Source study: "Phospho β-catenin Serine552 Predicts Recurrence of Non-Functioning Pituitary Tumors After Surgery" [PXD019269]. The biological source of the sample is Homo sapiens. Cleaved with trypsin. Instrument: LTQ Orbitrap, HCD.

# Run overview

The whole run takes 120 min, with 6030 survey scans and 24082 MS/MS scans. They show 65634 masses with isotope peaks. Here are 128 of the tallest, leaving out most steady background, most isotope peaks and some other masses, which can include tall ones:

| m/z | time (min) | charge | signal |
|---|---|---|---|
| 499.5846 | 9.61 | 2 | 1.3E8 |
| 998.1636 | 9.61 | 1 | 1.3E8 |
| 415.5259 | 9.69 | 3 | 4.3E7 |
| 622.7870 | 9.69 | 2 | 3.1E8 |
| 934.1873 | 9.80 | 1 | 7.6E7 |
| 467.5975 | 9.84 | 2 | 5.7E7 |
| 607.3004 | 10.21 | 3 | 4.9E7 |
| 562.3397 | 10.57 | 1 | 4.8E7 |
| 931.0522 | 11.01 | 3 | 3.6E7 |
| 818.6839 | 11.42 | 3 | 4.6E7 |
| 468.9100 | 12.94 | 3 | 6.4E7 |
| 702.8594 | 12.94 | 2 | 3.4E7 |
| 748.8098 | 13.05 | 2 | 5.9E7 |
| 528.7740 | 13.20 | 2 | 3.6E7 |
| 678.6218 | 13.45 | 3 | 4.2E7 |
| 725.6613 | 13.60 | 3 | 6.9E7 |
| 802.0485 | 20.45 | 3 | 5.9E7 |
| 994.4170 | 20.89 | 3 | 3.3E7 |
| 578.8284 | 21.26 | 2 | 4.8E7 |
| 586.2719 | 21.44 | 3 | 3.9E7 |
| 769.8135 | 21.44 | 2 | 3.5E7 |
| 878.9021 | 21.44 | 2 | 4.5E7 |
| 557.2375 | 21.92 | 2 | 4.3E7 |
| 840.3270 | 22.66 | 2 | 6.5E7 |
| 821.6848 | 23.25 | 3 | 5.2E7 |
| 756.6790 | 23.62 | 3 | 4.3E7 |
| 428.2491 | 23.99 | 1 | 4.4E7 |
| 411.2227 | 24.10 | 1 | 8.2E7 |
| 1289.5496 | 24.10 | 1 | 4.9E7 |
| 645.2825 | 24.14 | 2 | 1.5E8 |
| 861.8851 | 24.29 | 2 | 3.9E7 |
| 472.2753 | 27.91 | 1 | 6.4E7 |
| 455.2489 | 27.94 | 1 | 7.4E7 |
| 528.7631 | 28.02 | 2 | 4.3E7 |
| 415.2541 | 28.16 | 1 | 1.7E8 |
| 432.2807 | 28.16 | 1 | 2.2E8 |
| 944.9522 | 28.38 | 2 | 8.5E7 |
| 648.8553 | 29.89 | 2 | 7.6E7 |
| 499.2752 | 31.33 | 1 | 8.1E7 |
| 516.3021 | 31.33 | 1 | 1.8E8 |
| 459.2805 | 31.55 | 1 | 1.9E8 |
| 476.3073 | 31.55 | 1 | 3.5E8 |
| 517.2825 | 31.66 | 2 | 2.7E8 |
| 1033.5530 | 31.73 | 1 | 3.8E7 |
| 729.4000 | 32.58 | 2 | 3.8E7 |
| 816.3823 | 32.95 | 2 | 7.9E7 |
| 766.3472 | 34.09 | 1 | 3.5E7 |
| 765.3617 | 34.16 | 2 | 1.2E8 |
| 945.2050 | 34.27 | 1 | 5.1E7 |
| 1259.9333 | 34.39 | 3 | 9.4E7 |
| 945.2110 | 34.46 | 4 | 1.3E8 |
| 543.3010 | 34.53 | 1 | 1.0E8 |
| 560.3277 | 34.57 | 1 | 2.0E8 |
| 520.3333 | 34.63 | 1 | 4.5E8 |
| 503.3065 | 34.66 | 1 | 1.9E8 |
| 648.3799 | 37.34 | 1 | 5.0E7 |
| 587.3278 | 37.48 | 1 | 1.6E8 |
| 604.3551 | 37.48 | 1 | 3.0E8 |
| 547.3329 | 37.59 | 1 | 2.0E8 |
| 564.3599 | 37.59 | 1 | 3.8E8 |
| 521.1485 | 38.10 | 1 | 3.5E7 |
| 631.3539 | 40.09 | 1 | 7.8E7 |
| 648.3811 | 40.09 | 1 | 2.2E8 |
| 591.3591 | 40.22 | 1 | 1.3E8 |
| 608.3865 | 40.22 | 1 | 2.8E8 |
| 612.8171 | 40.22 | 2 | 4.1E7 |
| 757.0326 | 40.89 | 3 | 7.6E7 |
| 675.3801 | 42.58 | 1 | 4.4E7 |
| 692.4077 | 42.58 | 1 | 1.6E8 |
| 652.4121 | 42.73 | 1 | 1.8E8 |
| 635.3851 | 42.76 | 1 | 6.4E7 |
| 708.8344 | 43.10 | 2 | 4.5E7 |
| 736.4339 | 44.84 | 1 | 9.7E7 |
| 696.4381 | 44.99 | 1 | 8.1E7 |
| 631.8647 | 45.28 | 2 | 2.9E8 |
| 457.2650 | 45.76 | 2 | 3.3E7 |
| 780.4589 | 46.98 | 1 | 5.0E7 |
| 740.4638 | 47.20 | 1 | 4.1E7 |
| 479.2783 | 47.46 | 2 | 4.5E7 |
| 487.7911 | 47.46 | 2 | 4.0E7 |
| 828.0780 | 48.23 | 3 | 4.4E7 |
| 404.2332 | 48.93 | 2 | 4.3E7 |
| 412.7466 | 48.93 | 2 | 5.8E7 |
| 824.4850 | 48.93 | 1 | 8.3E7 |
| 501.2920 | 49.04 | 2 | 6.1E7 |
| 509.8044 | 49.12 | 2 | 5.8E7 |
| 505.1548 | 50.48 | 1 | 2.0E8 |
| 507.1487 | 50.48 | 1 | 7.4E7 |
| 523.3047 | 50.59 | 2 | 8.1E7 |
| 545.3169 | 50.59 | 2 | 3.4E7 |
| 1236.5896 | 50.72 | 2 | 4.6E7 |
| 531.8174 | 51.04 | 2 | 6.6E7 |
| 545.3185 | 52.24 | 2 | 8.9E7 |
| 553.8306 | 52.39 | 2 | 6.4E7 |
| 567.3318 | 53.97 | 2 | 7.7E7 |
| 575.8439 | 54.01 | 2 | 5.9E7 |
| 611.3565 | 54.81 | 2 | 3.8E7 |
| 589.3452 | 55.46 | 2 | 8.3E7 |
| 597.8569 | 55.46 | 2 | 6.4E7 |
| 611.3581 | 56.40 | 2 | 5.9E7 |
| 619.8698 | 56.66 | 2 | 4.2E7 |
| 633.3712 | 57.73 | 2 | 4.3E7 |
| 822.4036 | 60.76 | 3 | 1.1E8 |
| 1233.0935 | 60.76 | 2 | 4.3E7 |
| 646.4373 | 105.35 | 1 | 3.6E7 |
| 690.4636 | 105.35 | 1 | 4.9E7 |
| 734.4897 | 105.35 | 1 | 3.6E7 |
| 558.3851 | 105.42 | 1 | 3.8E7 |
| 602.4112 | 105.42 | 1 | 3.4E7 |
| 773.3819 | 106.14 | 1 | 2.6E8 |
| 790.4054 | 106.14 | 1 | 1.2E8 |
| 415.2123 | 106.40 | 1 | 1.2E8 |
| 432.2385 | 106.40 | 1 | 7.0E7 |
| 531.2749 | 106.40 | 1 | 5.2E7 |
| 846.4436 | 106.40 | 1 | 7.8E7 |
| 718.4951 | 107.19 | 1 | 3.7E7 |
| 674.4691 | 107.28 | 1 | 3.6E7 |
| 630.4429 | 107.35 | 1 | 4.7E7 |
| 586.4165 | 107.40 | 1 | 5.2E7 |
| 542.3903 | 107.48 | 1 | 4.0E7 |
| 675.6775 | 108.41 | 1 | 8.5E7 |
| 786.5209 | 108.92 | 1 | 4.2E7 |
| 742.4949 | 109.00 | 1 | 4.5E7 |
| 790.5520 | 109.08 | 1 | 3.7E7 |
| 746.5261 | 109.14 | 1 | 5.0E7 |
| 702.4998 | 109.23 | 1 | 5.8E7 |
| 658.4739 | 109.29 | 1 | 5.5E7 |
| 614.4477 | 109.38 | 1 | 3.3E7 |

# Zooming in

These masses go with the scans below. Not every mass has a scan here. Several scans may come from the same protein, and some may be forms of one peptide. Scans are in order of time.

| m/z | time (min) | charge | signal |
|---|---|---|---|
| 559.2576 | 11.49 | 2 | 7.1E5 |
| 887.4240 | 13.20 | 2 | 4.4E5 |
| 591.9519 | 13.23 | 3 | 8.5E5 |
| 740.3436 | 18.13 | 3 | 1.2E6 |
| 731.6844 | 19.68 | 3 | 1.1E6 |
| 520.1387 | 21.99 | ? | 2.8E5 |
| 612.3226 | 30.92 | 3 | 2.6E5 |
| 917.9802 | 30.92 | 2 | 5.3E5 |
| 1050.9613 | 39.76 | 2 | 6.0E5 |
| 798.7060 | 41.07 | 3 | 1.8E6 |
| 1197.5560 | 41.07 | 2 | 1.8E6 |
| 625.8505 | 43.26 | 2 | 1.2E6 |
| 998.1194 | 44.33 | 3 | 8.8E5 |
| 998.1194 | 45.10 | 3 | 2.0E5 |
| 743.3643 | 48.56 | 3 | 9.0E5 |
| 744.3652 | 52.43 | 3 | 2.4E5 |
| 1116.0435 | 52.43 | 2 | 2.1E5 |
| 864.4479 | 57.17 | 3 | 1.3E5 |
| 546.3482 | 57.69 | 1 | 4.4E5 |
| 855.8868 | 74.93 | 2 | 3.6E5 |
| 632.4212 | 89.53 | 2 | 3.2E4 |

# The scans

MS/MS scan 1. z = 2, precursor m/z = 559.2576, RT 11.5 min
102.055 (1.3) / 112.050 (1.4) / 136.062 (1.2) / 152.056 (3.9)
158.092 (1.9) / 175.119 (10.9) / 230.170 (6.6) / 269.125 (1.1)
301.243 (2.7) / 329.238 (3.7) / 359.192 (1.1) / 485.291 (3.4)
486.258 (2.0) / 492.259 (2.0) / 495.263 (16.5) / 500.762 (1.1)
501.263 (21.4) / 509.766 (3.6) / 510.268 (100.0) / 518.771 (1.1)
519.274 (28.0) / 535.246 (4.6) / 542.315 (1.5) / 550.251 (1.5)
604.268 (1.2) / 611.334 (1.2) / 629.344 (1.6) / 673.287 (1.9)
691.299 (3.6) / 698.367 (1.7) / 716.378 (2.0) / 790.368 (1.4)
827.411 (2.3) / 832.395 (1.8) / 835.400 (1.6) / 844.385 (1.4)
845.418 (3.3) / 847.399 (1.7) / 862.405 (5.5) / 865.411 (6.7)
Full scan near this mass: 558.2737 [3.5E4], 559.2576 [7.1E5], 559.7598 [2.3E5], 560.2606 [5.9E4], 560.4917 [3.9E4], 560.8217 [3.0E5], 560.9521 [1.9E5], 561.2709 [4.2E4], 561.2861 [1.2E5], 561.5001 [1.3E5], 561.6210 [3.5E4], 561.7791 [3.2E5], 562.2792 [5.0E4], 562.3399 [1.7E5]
Proposed peptide: (tmt)-VSS(ph)GSSER
Reliability: likely
Lower-ranked matches: (tmt)-VS(ph)SGSSER [long shot]
Source protein: Cytokine-like nuclear factor N-PAC (GLYR1, Q49A26)
Fragment matches under the best match: 102.055 is imm(E), 158.092 is y1-NH3, 175.119 is y1, 230.170 is cleaved tag, 301.243 is a1, 329.238 is b1, 485.291 is b3-H3PO4, 510.268 is p-H3PO4++, 535.246 is y5, 542.315 is b4-H3PO4, 550.251 is p-H2O++, 604.268 is y6-H3PO4, 629.344 is b5-H3PO4, 691.299 is y7-H3PO4, 716.378 is b6-H3PO4, 845.418 is b7-H3PO4

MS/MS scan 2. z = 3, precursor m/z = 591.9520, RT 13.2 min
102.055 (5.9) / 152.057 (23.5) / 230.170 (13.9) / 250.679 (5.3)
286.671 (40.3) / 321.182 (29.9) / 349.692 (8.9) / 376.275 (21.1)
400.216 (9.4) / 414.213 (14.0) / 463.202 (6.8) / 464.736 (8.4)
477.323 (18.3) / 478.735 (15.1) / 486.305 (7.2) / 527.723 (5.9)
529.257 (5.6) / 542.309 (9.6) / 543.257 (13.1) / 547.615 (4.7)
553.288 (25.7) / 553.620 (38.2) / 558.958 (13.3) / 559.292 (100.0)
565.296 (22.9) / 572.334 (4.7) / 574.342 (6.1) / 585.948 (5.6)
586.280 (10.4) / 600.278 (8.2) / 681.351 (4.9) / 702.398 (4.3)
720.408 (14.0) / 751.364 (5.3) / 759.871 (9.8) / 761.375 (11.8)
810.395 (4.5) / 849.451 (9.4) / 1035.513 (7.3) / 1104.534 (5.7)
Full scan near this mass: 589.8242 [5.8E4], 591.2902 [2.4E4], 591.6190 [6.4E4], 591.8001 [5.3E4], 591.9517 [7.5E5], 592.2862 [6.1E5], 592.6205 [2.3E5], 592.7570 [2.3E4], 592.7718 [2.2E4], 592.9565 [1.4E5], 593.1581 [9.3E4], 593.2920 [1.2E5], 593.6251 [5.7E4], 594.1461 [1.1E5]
Proposed peptide: (tmt)-RADS(ph)GEEENTK(tmt)
Reliability: near certain
Lower-ranked matches: n/a
Source protein: Protein PBDC1 (PBDC1, Q9BVG4)
Fragment matches: 102.055 is imm(E), 230.170 is cleaved tag, 286.671 is b3++, 321.182 is b4-H3PO4++, 349.692 is b5-H3PO4++, 376.275 is y1, 414.213 is b6-H3PO4++, 463.202 is b6++, 477.323 is y2, 478.735 is b7-H3PO4++, 527.723 is b7++, 543.257 is b8-H3PO4++, 559.292 is p-H3PO4+++, 572.334 is b3, 574.342 is y3-NH3, 585.948 is p-H2O+++, 586.280 is p-NH3+++, 600.278 is b9-H3PO4++, 702.398 is y4-H2O, 720.408 is y4, 849.451 is y5, 1035.513 is y7, 1104.534 is y8-H3PO4

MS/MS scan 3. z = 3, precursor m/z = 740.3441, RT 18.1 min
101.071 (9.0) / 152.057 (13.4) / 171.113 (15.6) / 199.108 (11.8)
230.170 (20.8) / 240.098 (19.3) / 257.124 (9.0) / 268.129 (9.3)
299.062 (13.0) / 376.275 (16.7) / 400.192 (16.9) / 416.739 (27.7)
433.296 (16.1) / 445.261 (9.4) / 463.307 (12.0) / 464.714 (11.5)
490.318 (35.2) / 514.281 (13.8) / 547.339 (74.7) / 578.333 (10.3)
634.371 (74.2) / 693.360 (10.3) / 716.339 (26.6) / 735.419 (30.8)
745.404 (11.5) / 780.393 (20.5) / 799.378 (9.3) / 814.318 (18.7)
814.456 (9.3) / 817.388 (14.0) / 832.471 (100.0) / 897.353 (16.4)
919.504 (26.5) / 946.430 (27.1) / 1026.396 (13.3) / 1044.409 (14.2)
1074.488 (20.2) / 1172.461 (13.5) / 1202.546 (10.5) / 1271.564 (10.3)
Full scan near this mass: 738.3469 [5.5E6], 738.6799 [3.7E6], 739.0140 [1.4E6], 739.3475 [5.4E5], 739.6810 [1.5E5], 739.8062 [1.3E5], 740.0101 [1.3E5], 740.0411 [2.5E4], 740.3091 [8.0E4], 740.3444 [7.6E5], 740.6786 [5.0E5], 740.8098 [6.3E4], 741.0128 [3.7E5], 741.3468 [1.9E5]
Proposed peptide: (tmt)-SQS(ph)SDTEQQSPTSGGGK(tmt)
Reliability: likely
Lower-ranked matches: (tmt)-SQSS(ph)DTEQQSPTSGGGK(tmt) [long shot]
Source protein: Eukaryotic translation initiation factor 4B (EIF4B, P23588)
Fragment matches under the best match: 101.071 is imm(Q), 171.113 is PT-CO internal, 199.108 is PT internal, 230.170 is cleaved tag, 257.124 is QQ internal, 376.275 is y1, 416.739 is y7++, 433.296 is y2, 445.261 is b2, 490.318 is y3, 514.281 is b3-H3PO4, 547.339 is y4, 634.371 is y5, 716.339 is b5-H3PO4, 735.419 is y6, 814.318 is b5, 814.456 is y7-H2O, 817.388 is b6-H3PO4, 832.471 is y7, 897.353 is b6-H2O, 919.504 is y8, 946.430 is b7-H3PO4, 1026.396 is b7-H2O, 1044.409 is b7, 1074.488 is b8-H3PO4, 1172.461 is b8, 1202.546 is b9-H3PO4

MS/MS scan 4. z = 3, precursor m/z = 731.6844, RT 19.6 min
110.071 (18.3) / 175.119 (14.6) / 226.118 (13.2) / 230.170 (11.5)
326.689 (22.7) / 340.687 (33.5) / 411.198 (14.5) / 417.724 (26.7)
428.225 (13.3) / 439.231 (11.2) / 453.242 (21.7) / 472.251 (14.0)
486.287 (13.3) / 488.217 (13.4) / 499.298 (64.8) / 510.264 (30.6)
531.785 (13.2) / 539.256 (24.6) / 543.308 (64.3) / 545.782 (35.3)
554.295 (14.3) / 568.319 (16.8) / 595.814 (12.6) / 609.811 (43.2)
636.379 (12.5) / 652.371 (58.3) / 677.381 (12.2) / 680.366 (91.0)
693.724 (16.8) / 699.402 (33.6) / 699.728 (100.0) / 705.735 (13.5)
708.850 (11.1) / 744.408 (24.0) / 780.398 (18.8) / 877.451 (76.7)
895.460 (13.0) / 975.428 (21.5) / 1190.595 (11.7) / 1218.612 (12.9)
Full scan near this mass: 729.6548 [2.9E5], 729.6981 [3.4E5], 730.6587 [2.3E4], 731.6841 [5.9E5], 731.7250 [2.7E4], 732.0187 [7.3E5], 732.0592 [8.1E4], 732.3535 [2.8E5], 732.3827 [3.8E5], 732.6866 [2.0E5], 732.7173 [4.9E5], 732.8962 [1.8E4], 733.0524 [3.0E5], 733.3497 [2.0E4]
Proposed peptide: (tmt)-GAGAGHPGAGGAQPPDS(ph)PAGVR
Reliability: near certain
Lower-ranked matches: n/a
Source protein: Beta-1-syntrophin (SNTB1, Q13884)
Fragment matches: 110.071 is imm(H), 175.119 is y1, 226.118 is QP internal, 230.170 is cleaved tag, 340.687 is b6++, 411.198 is PGAGGA internal, 417.724 is b8++, 439.231 is y9-H3PO4++, 453.242 is b9++, 486.287 is b4, 488.217 is y9++, 499.298 is y5, 510.264 is b11++, 543.308 is b5, 545.782 is b12++, 568.319 is y6-H3PO4, 609.811 is b13++, 652.371 is a6, 680.366 is b6, 780.398 is y8-H3PO4, 877.451 is y9-H3PO4, 975.428 is y9, 1190.595 is y13-H3PO4, 1218.612 is b13

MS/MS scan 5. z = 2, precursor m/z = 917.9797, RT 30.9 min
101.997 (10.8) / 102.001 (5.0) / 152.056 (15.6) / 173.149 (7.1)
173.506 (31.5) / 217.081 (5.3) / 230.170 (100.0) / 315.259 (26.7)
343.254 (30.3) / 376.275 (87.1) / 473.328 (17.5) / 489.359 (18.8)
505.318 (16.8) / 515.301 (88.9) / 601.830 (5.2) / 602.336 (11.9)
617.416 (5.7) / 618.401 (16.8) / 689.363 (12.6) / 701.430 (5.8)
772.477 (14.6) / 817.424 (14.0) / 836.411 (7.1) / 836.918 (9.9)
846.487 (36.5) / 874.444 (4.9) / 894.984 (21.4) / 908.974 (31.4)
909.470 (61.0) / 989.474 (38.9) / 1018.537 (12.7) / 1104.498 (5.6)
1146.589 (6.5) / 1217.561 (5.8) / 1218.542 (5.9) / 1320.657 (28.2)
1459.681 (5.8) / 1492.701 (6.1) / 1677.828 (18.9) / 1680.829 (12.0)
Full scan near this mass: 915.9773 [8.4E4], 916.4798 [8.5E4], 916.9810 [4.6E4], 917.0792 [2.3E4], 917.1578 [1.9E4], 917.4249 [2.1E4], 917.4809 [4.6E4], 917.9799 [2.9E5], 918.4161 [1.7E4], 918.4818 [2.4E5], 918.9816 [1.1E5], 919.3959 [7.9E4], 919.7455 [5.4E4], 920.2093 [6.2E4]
Proposed peptide: (tmt)-IGDSSQGDNNLQ(deam)K(tmt)
Reliability: very likely
Lower-ranked matches: (tmt)-IGDSSQGDN(deam)NLQK(tmt) [long shot]
Source protein: Ubiquitin-protein ligase E3A (UBE3A, Q05086)
Fragment matches under the best match: 230.170 is cleaved tag, 315.259 is a1, 343.254 is b1, 376.275 is y1, 505.318 is y2, 515.301 is b3, 602.336 is b4, 618.401 is y3, 689.363 is b5, 817.424 is b6, 846.487 is y5, 874.444 is b7, 908.974 is p-H2O++, 909.470 is p-NH3++, 989.474 is b8, 1018.537 is y7, 1146.589 is y8, 1217.561 is b10, 1320.657 is y10, 1459.681 is b12, 1492.701 is y12

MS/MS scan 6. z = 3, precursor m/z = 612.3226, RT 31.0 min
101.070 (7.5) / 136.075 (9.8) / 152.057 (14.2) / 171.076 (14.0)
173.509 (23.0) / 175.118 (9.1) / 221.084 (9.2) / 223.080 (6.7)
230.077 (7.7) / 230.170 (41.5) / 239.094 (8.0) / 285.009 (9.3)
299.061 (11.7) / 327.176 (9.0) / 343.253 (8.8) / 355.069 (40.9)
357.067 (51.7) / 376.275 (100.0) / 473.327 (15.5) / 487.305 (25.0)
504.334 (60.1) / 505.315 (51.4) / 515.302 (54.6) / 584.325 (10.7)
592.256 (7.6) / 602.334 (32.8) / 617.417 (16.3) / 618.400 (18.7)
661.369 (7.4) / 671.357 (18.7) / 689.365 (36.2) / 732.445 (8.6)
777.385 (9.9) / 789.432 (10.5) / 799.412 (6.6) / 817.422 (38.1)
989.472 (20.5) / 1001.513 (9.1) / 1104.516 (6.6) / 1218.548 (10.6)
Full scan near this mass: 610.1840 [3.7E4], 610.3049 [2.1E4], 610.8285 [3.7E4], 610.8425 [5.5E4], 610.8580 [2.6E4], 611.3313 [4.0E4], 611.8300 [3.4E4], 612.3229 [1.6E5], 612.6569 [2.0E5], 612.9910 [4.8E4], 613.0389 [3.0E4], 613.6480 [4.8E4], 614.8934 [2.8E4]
The same neutral mass as scan 5, in a different charge state and at about the same time. A modification may sit on another residue here, which would move the fragments between the two sites. Shared peaks include scan 5's b1, b3, b4, b5, b6, b8 and y1.
Proposed peptide: (tmt)-IGDSSQGDNN(deam)LQK(tmt)
Reliability: very likely
Lower-ranked matches: (tmt)-IGDSSQGDNNLQ(deam)K(tmt) [long shot]; (tmt)-IGDSSQGDN(deam)NLQK(tmt) [long shot]
Source protein: Ubiquitin-protein ligase E3A (UBE3A, Q05086)
Fragment matches under the best match: 101.070 is imm(Q), 230.077 is DN internal, 230.170 is cleaved tag, 343.253 is b1, 376.275 is y1, 487.305 is a3, 504.334 is y2, 515.302 is b3, 584.325 is b4-H2O, 602.334 is b4, 617.417 is y3, 661.369 is a5, 671.357 is b5-H2O, 689.365 is b5, 732.445 is y4, 789.432 is a6, 799.412 is b6-H2O, 817.422 is b6, 989.472 is b8, 1001.513 is y7-NH3, 1218.548 is b10

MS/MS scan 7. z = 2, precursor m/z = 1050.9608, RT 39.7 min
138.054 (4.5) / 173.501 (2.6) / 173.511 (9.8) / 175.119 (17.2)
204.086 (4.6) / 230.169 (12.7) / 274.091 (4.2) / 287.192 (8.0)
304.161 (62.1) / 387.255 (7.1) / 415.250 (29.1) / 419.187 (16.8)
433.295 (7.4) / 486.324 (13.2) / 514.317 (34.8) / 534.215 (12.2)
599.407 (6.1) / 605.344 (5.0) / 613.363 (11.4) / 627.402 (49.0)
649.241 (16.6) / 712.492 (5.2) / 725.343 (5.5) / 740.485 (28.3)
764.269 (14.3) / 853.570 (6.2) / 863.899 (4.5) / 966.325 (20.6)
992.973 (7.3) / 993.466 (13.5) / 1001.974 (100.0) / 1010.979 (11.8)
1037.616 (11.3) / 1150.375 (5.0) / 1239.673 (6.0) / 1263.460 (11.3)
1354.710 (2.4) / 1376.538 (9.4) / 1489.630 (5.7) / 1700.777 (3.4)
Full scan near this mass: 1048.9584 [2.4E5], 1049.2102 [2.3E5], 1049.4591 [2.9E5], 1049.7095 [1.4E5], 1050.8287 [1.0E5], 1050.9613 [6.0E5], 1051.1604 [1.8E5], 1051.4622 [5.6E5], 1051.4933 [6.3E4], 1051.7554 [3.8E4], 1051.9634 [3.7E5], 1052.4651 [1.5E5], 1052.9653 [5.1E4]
Proposed peptide: (tmt)-GQVIIIS(ph)DSDDDDDER
Reliability: near certain
Lower-ranked matches: n/a
Source protein: Probable helicase senataxin (SETX, Q7Z333)
Fragment matches: 175.119 is y1, 230.169 is cleaved tag, 287.192 is b1, 304.161 is y2, 387.255 is a2, 415.250 is b2, 419.187 is y3, 486.324 is a3, 514.317 is b3, 534.215 is y4, 599.407 is a4, 627.402 is b4, 649.241 is y5, 712.492 is a5, 740.485 is b5, 764.269 is y6, 853.570 is b6, 966.325 is y8, 1001.974 is p-H3PO4++, 1037.616 is b8-H3PO4, 1150.375 is y10-H3PO4, 1239.673 is b10-H3PO4, 1263.460 is y11-H3PO4, 1354.710 is b11-H3PO4, 1376.538 is y12-H3PO4, 1489.630 is y13-H3PO4

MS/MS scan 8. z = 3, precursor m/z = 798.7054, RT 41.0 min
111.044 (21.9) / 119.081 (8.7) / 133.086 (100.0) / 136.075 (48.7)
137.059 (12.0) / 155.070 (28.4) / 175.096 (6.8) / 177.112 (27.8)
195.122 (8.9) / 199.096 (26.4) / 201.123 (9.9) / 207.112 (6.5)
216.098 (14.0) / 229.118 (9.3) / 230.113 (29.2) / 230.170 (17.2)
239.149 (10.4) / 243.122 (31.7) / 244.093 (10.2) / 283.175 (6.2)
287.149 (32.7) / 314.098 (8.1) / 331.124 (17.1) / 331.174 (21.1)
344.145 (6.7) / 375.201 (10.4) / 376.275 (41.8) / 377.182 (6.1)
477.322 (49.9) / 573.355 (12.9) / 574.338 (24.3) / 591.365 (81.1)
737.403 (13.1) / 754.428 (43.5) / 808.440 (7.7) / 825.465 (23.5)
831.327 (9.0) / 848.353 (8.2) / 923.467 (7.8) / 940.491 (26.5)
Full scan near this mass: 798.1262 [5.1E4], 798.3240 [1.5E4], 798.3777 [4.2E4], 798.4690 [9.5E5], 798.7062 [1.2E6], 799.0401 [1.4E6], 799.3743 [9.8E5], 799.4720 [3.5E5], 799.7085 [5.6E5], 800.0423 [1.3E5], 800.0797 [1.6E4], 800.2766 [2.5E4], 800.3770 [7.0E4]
Proposed peptide: TQFNNNEYSQDLDAYNTK(tmt)
Reliability: near certain
Lower-ranked matches: n/a
Source protein: Apolipoprotein B-100 (APOB, P04114)
Fragment matches: 136.075 is imm(Y), 201.123 is DL-CO internal, 216.098 is SQ internal, 229.118 is DL internal, 230.113 is b2, 230.170 is cleaved tag, 244.093 is NE internal, 331.124 is SQD internal, 344.145 is DLD internal, 376.275 is y1, 377.182 is b3, 477.322 is y2, 573.355 is y3-H2O, 574.338 is y3-NH3, 591.365 is y3, 737.403 is y4-NH3, 754.428 is y4, 808.440 is y5-NH3, 825.465 is y5, 831.327 is b7-NH3, 848.353 is b7, 923.467 is y6-NH3, 940.491 is y6

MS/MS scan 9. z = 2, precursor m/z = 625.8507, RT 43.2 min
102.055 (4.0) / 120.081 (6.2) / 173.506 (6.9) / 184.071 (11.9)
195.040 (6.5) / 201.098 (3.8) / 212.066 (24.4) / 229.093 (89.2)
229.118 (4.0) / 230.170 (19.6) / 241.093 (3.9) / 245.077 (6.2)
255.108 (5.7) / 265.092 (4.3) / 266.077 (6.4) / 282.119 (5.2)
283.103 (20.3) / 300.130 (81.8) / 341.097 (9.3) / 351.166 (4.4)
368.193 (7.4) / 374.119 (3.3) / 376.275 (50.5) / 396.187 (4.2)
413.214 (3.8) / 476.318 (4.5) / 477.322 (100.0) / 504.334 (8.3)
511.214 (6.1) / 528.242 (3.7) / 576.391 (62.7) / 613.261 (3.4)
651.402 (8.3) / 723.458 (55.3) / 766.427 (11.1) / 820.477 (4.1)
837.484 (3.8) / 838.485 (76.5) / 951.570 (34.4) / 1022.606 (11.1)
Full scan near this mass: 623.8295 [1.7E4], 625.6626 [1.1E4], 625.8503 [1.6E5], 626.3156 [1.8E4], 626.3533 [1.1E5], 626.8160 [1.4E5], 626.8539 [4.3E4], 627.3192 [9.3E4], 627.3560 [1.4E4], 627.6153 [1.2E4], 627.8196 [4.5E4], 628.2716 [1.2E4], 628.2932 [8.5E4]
Proposed peptide: NNALDFVTK(tmt)
Reliability: near certain
Lower-ranked matches: n/a
Source protein: Apolipoprotein B-100 (APOB, P04114)
Fragment matches: 120.081 is imm(F), 201.098 is a2, 212.066 is b2-NH3, 229.093 is b2, 229.118 is LD internal, 230.170 is cleaved tag, 282.119 is b3-H2O, 283.103 is b3-NH3, 300.130 is b3, 376.275 is y1, 396.187 is b4-NH3, 413.214 is b4, 477.322 is y2, 511.214 is b5-NH3, 528.242 is b5, 576.391 is y3, 723.458 is y4, 820.477 is y5-H2O, 838.485 is y5, 951.570 is y6, 1022.606 is y7

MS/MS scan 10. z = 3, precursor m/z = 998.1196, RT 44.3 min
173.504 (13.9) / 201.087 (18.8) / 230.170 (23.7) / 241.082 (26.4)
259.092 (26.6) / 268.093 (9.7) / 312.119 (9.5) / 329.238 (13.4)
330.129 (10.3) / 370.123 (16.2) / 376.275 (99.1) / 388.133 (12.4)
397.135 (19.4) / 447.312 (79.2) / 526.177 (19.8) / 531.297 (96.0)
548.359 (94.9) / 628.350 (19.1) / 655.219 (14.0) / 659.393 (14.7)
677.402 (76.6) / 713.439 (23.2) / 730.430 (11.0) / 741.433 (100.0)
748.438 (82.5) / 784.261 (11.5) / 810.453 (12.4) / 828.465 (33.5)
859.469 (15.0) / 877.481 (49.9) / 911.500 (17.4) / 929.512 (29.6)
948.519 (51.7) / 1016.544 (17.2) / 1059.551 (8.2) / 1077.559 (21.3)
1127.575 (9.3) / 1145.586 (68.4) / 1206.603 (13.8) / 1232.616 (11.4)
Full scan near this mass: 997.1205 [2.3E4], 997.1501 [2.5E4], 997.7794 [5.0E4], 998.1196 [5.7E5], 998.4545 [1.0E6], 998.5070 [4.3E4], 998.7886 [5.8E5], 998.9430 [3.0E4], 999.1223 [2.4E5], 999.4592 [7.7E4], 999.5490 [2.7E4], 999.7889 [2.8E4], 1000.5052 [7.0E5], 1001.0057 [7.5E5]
Proposed peptide: (tmt)-VSDPISTSESS(ph)EEEEEAEAETAK(tmt)
Reliability: very likely
Lower-ranked matches: n/a
Source protein: Treacle protein (TCOF1, Q13428)
Fragment matches: 201.087 is EA internal, 230.170 is cleaved tag, 241.082 is EE-H2O internal, 259.092 is EE internal, 312.119 is EEA-H2O internal, 329.238 is b1, 330.129 is EEA internal, 370.123 is EEE-H2O internal, 376.275 is y1, 388.133 is EEE internal, 447.312 is y2, 531.297 is b3, 548.359 is y3, 628.350 is b4, 659.393 is y4-H2O, 677.402 is y4, 713.439 is a5, 730.430 is y5-H2O, 741.433 is b5, 748.438 is y5, 810.453 is b6-H2O, 828.465 is b6, 859.469 is y6-H2O, 877.481 is y6, 911.500 is b7-H2O, 929.512 is b7, 948.519 is y7, 1016.544 is b8, 1059.551 is y8-H2O, 1077.559 is y8, 1127.575 is b9-H2O, 1145.586 is b9, 1206.603 is y9, 1232.616 is b10

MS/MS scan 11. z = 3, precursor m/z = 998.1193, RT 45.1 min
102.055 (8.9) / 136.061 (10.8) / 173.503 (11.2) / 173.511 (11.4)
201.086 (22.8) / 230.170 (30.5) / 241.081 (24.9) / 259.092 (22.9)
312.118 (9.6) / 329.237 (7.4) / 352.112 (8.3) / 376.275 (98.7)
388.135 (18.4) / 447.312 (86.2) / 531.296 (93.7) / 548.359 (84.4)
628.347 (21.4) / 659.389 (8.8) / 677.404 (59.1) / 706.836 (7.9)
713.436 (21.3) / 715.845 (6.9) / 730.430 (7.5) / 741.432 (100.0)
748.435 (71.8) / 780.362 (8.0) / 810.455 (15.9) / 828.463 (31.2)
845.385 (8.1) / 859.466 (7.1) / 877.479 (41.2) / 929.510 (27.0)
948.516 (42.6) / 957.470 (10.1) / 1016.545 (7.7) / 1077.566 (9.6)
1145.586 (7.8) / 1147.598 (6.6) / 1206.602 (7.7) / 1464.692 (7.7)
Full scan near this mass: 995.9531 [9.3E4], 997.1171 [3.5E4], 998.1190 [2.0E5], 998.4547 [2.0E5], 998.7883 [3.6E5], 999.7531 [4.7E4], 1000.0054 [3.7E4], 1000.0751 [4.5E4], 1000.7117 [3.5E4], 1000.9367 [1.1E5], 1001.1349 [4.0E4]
The same precursor as scan 10. A modification may sit on another residue here, which would move the fragments between the two sites. Recurring here: that scan's y2, y3, y4, y5, y6, y7, y8 and y9.
Proposed peptide: (tmt)-VSDPISTSES(ph)SEEEEEAEAETAK(tmt)
Reliability: toss-up
Lower-ranked matches: (tmt)-VSDPISTSESS(ph)EEEEEAEAETAK(tmt) [toss-up]
Source protein: Treacle protein (TCOF1, Q13428)
Fragment matches under the best match: 102.055 is imm(E), 201.086 is EA internal, 230.170 is cleaved tag, 241.081 is EE-H2O internal, 259.092 is EE internal, 329.237 is b1, 376.275 is y1, 388.135 is EEE internal, 447.312 is y2, 531.296 is b3, 548.359 is y3, 628.347 is b4, 659.389 is y4-H2O, 677.404 is y4, 713.436 is a5, 730.430 is y5-H2O, 741.432 is b5, 748.435 is y5, 810.455 is b6-H2O, 828.463 is b6, 859.466 is y6-H2O, 877.479 is y6, 929.510 is b7, 948.516 is y7, 1016.545 is b8, 1077.566 is y8, 1145.586 is b9, 1206.602 is y9, 1464.692 is y11

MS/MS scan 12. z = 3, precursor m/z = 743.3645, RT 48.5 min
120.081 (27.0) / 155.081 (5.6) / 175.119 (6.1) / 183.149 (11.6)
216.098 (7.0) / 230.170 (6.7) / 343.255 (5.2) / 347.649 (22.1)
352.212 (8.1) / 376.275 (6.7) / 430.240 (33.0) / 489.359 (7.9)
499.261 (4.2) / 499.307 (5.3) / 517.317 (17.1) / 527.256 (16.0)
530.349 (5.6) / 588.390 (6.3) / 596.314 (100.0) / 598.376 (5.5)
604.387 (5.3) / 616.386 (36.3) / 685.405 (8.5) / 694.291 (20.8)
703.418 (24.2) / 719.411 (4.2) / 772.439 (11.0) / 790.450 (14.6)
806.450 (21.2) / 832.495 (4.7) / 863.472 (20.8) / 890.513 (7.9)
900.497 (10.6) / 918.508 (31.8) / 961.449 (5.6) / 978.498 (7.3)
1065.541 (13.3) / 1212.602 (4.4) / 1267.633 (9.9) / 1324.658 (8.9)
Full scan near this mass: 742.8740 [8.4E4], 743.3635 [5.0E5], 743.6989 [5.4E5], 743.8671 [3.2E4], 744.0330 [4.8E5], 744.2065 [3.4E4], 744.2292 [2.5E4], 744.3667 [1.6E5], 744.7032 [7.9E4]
Proposed peptide: (tmt)-ISSVSSQFSDGPIPS(ph)PSAR
Reliability: near certain
Lower-ranked matches: n/a
Source protein: Receptor-type tyrosine-protein phosphatase N2 (PTPRN2, Q92932)
Fragment matches: 120.081 is imm(F), 155.081 is GP internal, 175.119 is y1, 216.098 is SQ internal, 230.170 is cleaved tag, 343.255 is b1, 347.649 is y6++, 430.240 is y4, 499.261 is y5-H3PO4, 499.307 is b3-H2O, 517.317 is b3, 588.390 is a4, 596.314 is y6-H3PO4, 598.376 is b4-H2O, 616.386 is b4, 685.405 is b5-H2O, 694.291 is y6, 703.418 is b5, 772.439 is b6-H2O, 790.450 is b6, 806.450 is y8-H3PO4, 863.472 is y9-H3PO4, 890.513 is a7, 900.497 is b7-H2O, 918.508 is b7, 961.449 is y9, 978.498 is y10-H3PO4, 1212.602 is y12-H3PO4, 1267.633 is b10, 1324.658 is b11

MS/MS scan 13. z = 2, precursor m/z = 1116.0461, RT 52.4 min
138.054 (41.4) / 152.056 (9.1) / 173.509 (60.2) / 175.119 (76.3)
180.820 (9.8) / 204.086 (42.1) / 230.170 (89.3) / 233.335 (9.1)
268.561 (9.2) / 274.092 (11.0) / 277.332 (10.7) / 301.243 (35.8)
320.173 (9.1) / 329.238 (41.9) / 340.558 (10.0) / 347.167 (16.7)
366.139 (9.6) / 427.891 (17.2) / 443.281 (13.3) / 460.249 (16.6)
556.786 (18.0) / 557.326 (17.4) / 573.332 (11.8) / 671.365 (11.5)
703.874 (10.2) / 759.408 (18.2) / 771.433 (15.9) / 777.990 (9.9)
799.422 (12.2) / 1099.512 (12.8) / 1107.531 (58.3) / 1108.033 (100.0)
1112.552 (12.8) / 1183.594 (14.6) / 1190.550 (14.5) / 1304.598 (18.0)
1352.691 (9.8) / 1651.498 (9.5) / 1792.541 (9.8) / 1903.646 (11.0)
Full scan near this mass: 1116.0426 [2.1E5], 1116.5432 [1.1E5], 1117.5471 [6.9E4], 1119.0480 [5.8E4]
Proposed peptide: (tmt)-VNNNQQNAAC(cam)EWLLGDR
Reliability: near certain
Lower-ranked matches: n/a
Source protein: Ubiquitin-associated domain-containing protein 1 (UBAC1, Q9BSL1)
Fragment matches: 175.119 is y1, 230.170 is cleaved tag, 301.243 is a1, 329.238 is b1, 347.167 is y3, 443.281 is b2, 460.249 is y4, 557.326 is b3, 573.332 is y5, 671.365 is b4, 759.408 is y6, 799.422 is b5, 1107.531 is p-NH3++, 1108.033 is p-NH3++ 13C, 1112.552 is b8, 1183.594 is b9, 1190.550 is y10, 1304.598 is y11

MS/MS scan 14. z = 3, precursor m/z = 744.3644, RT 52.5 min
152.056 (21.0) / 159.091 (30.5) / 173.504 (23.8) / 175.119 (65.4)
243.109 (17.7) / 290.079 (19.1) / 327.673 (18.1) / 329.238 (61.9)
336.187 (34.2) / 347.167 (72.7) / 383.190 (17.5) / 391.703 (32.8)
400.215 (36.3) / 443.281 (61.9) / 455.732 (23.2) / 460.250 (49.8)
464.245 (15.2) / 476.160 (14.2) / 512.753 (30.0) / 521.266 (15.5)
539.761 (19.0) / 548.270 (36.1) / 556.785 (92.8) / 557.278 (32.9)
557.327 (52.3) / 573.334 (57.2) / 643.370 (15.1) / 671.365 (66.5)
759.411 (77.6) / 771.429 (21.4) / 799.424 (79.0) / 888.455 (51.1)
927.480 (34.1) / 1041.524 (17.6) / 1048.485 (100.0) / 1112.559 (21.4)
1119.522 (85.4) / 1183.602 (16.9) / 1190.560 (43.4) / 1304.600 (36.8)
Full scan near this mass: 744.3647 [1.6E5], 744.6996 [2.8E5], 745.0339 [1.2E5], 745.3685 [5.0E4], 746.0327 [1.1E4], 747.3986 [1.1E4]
The same neutral mass as scan 13, in a different charge state and at about the same time. Recurring here: scan 13's b9, y1, y3, y4, y5, y6, y10 and y11.
Proposed peptide: (tmt)-VNNNQQNAAC(cam)EWLLGDR
Reliability: near certain
Lower-ranked matches: n/a
Source protein: Ubiquitin-associated domain-containing protein 1 (UBAC1, Q9BSL1)
Fragment matches: 159.091 is imm(W), 175.119 is y1, 243.109 is NQ internal, 290.079 is C(cam)E internal, 329.238 is b1, 347.167 is y3, 443.281 is b2, 460.250 is y4, 476.160 is C(cam)EW internal, 557.327 is b3, 573.334 is y5, 643.370 is a4, 671.365 is b4, 759.411 is y6, 771.429 is a5, 799.424 is b5, 888.455 is y7, 927.480 is b6, 1041.524 is b7, 1048.485 is y8, 1112.559 is b8, 1119.522 is y9, 1183.602 is b9, 1190.560 is y10, 1304.600 is y11

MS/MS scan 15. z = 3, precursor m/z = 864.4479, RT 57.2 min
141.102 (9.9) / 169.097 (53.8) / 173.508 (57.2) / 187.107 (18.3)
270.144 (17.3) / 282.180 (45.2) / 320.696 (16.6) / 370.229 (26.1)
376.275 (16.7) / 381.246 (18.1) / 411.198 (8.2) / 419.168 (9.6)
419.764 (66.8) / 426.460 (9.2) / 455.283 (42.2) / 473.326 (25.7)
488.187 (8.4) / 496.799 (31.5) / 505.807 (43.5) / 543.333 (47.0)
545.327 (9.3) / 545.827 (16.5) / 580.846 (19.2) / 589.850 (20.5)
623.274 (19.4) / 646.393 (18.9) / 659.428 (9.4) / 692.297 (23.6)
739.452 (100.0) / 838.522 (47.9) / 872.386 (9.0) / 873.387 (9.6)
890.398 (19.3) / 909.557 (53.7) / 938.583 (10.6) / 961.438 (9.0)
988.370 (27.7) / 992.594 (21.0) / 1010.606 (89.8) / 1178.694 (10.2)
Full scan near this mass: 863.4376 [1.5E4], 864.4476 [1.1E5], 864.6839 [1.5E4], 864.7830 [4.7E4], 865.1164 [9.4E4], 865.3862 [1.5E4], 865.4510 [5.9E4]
Proposed peptide: (tmt)-LAEPVVATPALVAAAPTS(ph)PDHSPA
Reliability: near certain
Lower-ranked matches: n/a
Source protein: Voltage-dependent calcium channel beta subunit-associated regulatory protein (CBARP, Q8N350)
Fragment matches: 169.097 is y2-H2O, 187.107 is y2, 270.144 is ATP internal, 282.180 is PAL internal, 381.246 is PALV internal, 411.198 is y4, 543.333 is b3, 623.274 is y6, 692.297 is y7-H3PO4, 739.452 is b5, 838.522 is b6, 890.398 is y9-H3PO4, 909.557 is b7, 961.438 is y10-H3PO4, 988.370 is y9, 992.594 is b8-H2O, 1010.606 is b8, 1178.694 is b10

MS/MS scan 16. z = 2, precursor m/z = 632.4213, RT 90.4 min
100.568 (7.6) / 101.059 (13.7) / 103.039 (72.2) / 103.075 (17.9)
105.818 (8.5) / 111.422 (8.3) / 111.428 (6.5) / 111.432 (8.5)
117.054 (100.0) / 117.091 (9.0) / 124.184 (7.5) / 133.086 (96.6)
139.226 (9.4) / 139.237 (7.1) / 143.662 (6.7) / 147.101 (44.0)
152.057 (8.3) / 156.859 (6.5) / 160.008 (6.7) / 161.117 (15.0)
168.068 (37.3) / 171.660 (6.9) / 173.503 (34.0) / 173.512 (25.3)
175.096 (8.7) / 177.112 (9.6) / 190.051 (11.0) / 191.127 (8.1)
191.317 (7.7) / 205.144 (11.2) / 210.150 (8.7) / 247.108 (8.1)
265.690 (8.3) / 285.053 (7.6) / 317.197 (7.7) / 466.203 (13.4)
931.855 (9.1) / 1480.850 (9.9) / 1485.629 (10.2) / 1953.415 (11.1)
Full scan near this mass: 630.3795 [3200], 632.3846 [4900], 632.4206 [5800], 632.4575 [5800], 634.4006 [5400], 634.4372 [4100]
Proposed peptide: no reliable match

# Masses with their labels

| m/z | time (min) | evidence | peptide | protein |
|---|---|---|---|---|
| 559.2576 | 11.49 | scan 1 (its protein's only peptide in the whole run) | (tmt)-VSS(ph)GSSER (site uncertain) | GLYR1 (rests on one peptide) |
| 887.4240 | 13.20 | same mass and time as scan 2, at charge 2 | (tmt)-RADS(ph)GEEENTK(tmt) | PBDC1 |
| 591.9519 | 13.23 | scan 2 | (tmt)-RADS(ph)GEEENTK(tmt) | PBDC1 |
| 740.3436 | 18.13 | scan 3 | (tmt)-SQS(ph)SDTEQQSPTSGGGK(tmt) (site uncertain) | EIF4B |
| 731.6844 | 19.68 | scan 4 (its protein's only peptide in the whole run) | (tmt)-GAGAGHPGAGGAQPPDS(ph)PAGVR | SNTB1 (rests on one peptide) |
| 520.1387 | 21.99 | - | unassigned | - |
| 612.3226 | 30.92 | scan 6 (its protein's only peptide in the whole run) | (tmt)-IGDSSQGDNN(deam)LQK(tmt) (site uncertain) | UBE3A (rests on one peptide) |
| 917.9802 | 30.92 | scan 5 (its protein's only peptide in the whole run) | (tmt)-IGDSSQGDNNLQ(deam)K(tmt) (site uncertain) | UBE3A (rests on one peptide) |
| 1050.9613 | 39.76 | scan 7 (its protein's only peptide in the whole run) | (tmt)-GQVIIIS(ph)DSDDDDDER | SETX (rests on one peptide) |
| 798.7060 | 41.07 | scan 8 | TQFNNNEYSQDLDAYNTK(tmt) | APOB |
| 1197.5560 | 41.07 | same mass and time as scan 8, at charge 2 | TQFNNNEYSQDLDAYNTK(tmt) | APOB |
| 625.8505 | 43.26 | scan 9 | NNALDFVTK(tmt) | APOB |
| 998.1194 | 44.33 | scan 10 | (tmt)-VSDPISTSESS(ph)EEEEEAEAETAK(tmt) | TCOF1 |
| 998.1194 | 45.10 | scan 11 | (tmt)-VSDPISTSES(ph)SEEEEEAEAETAK(tmt) (site uncertain) | TCOF1 |
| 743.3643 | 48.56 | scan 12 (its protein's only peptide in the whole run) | (tmt)-ISSVSSQFSDGPIPS(ph)PSAR | PTPRN2 (rests on one peptide) |
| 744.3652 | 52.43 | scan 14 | (tmt)-VNNNQQNAAC(cam)EWLLGDR | UBAC1 |
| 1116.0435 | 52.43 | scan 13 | (tmt)-VNNNQQNAAC(cam)EWLLGDR | UBAC1 |
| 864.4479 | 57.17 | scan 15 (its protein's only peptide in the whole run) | (tmt)-LAEPVVATPALVAAAPTS(ph)PDHSPA | CBARP (rests on one peptide) |
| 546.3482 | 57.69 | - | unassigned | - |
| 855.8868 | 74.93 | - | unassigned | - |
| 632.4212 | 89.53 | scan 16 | unassigned | - |

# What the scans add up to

- Scans 8 and 9: 2 peptides of Apolipoprotein B-100 (APOB, P04114). These scans cover residues 1985-2002 and 3213-3221 of its 4563 residues.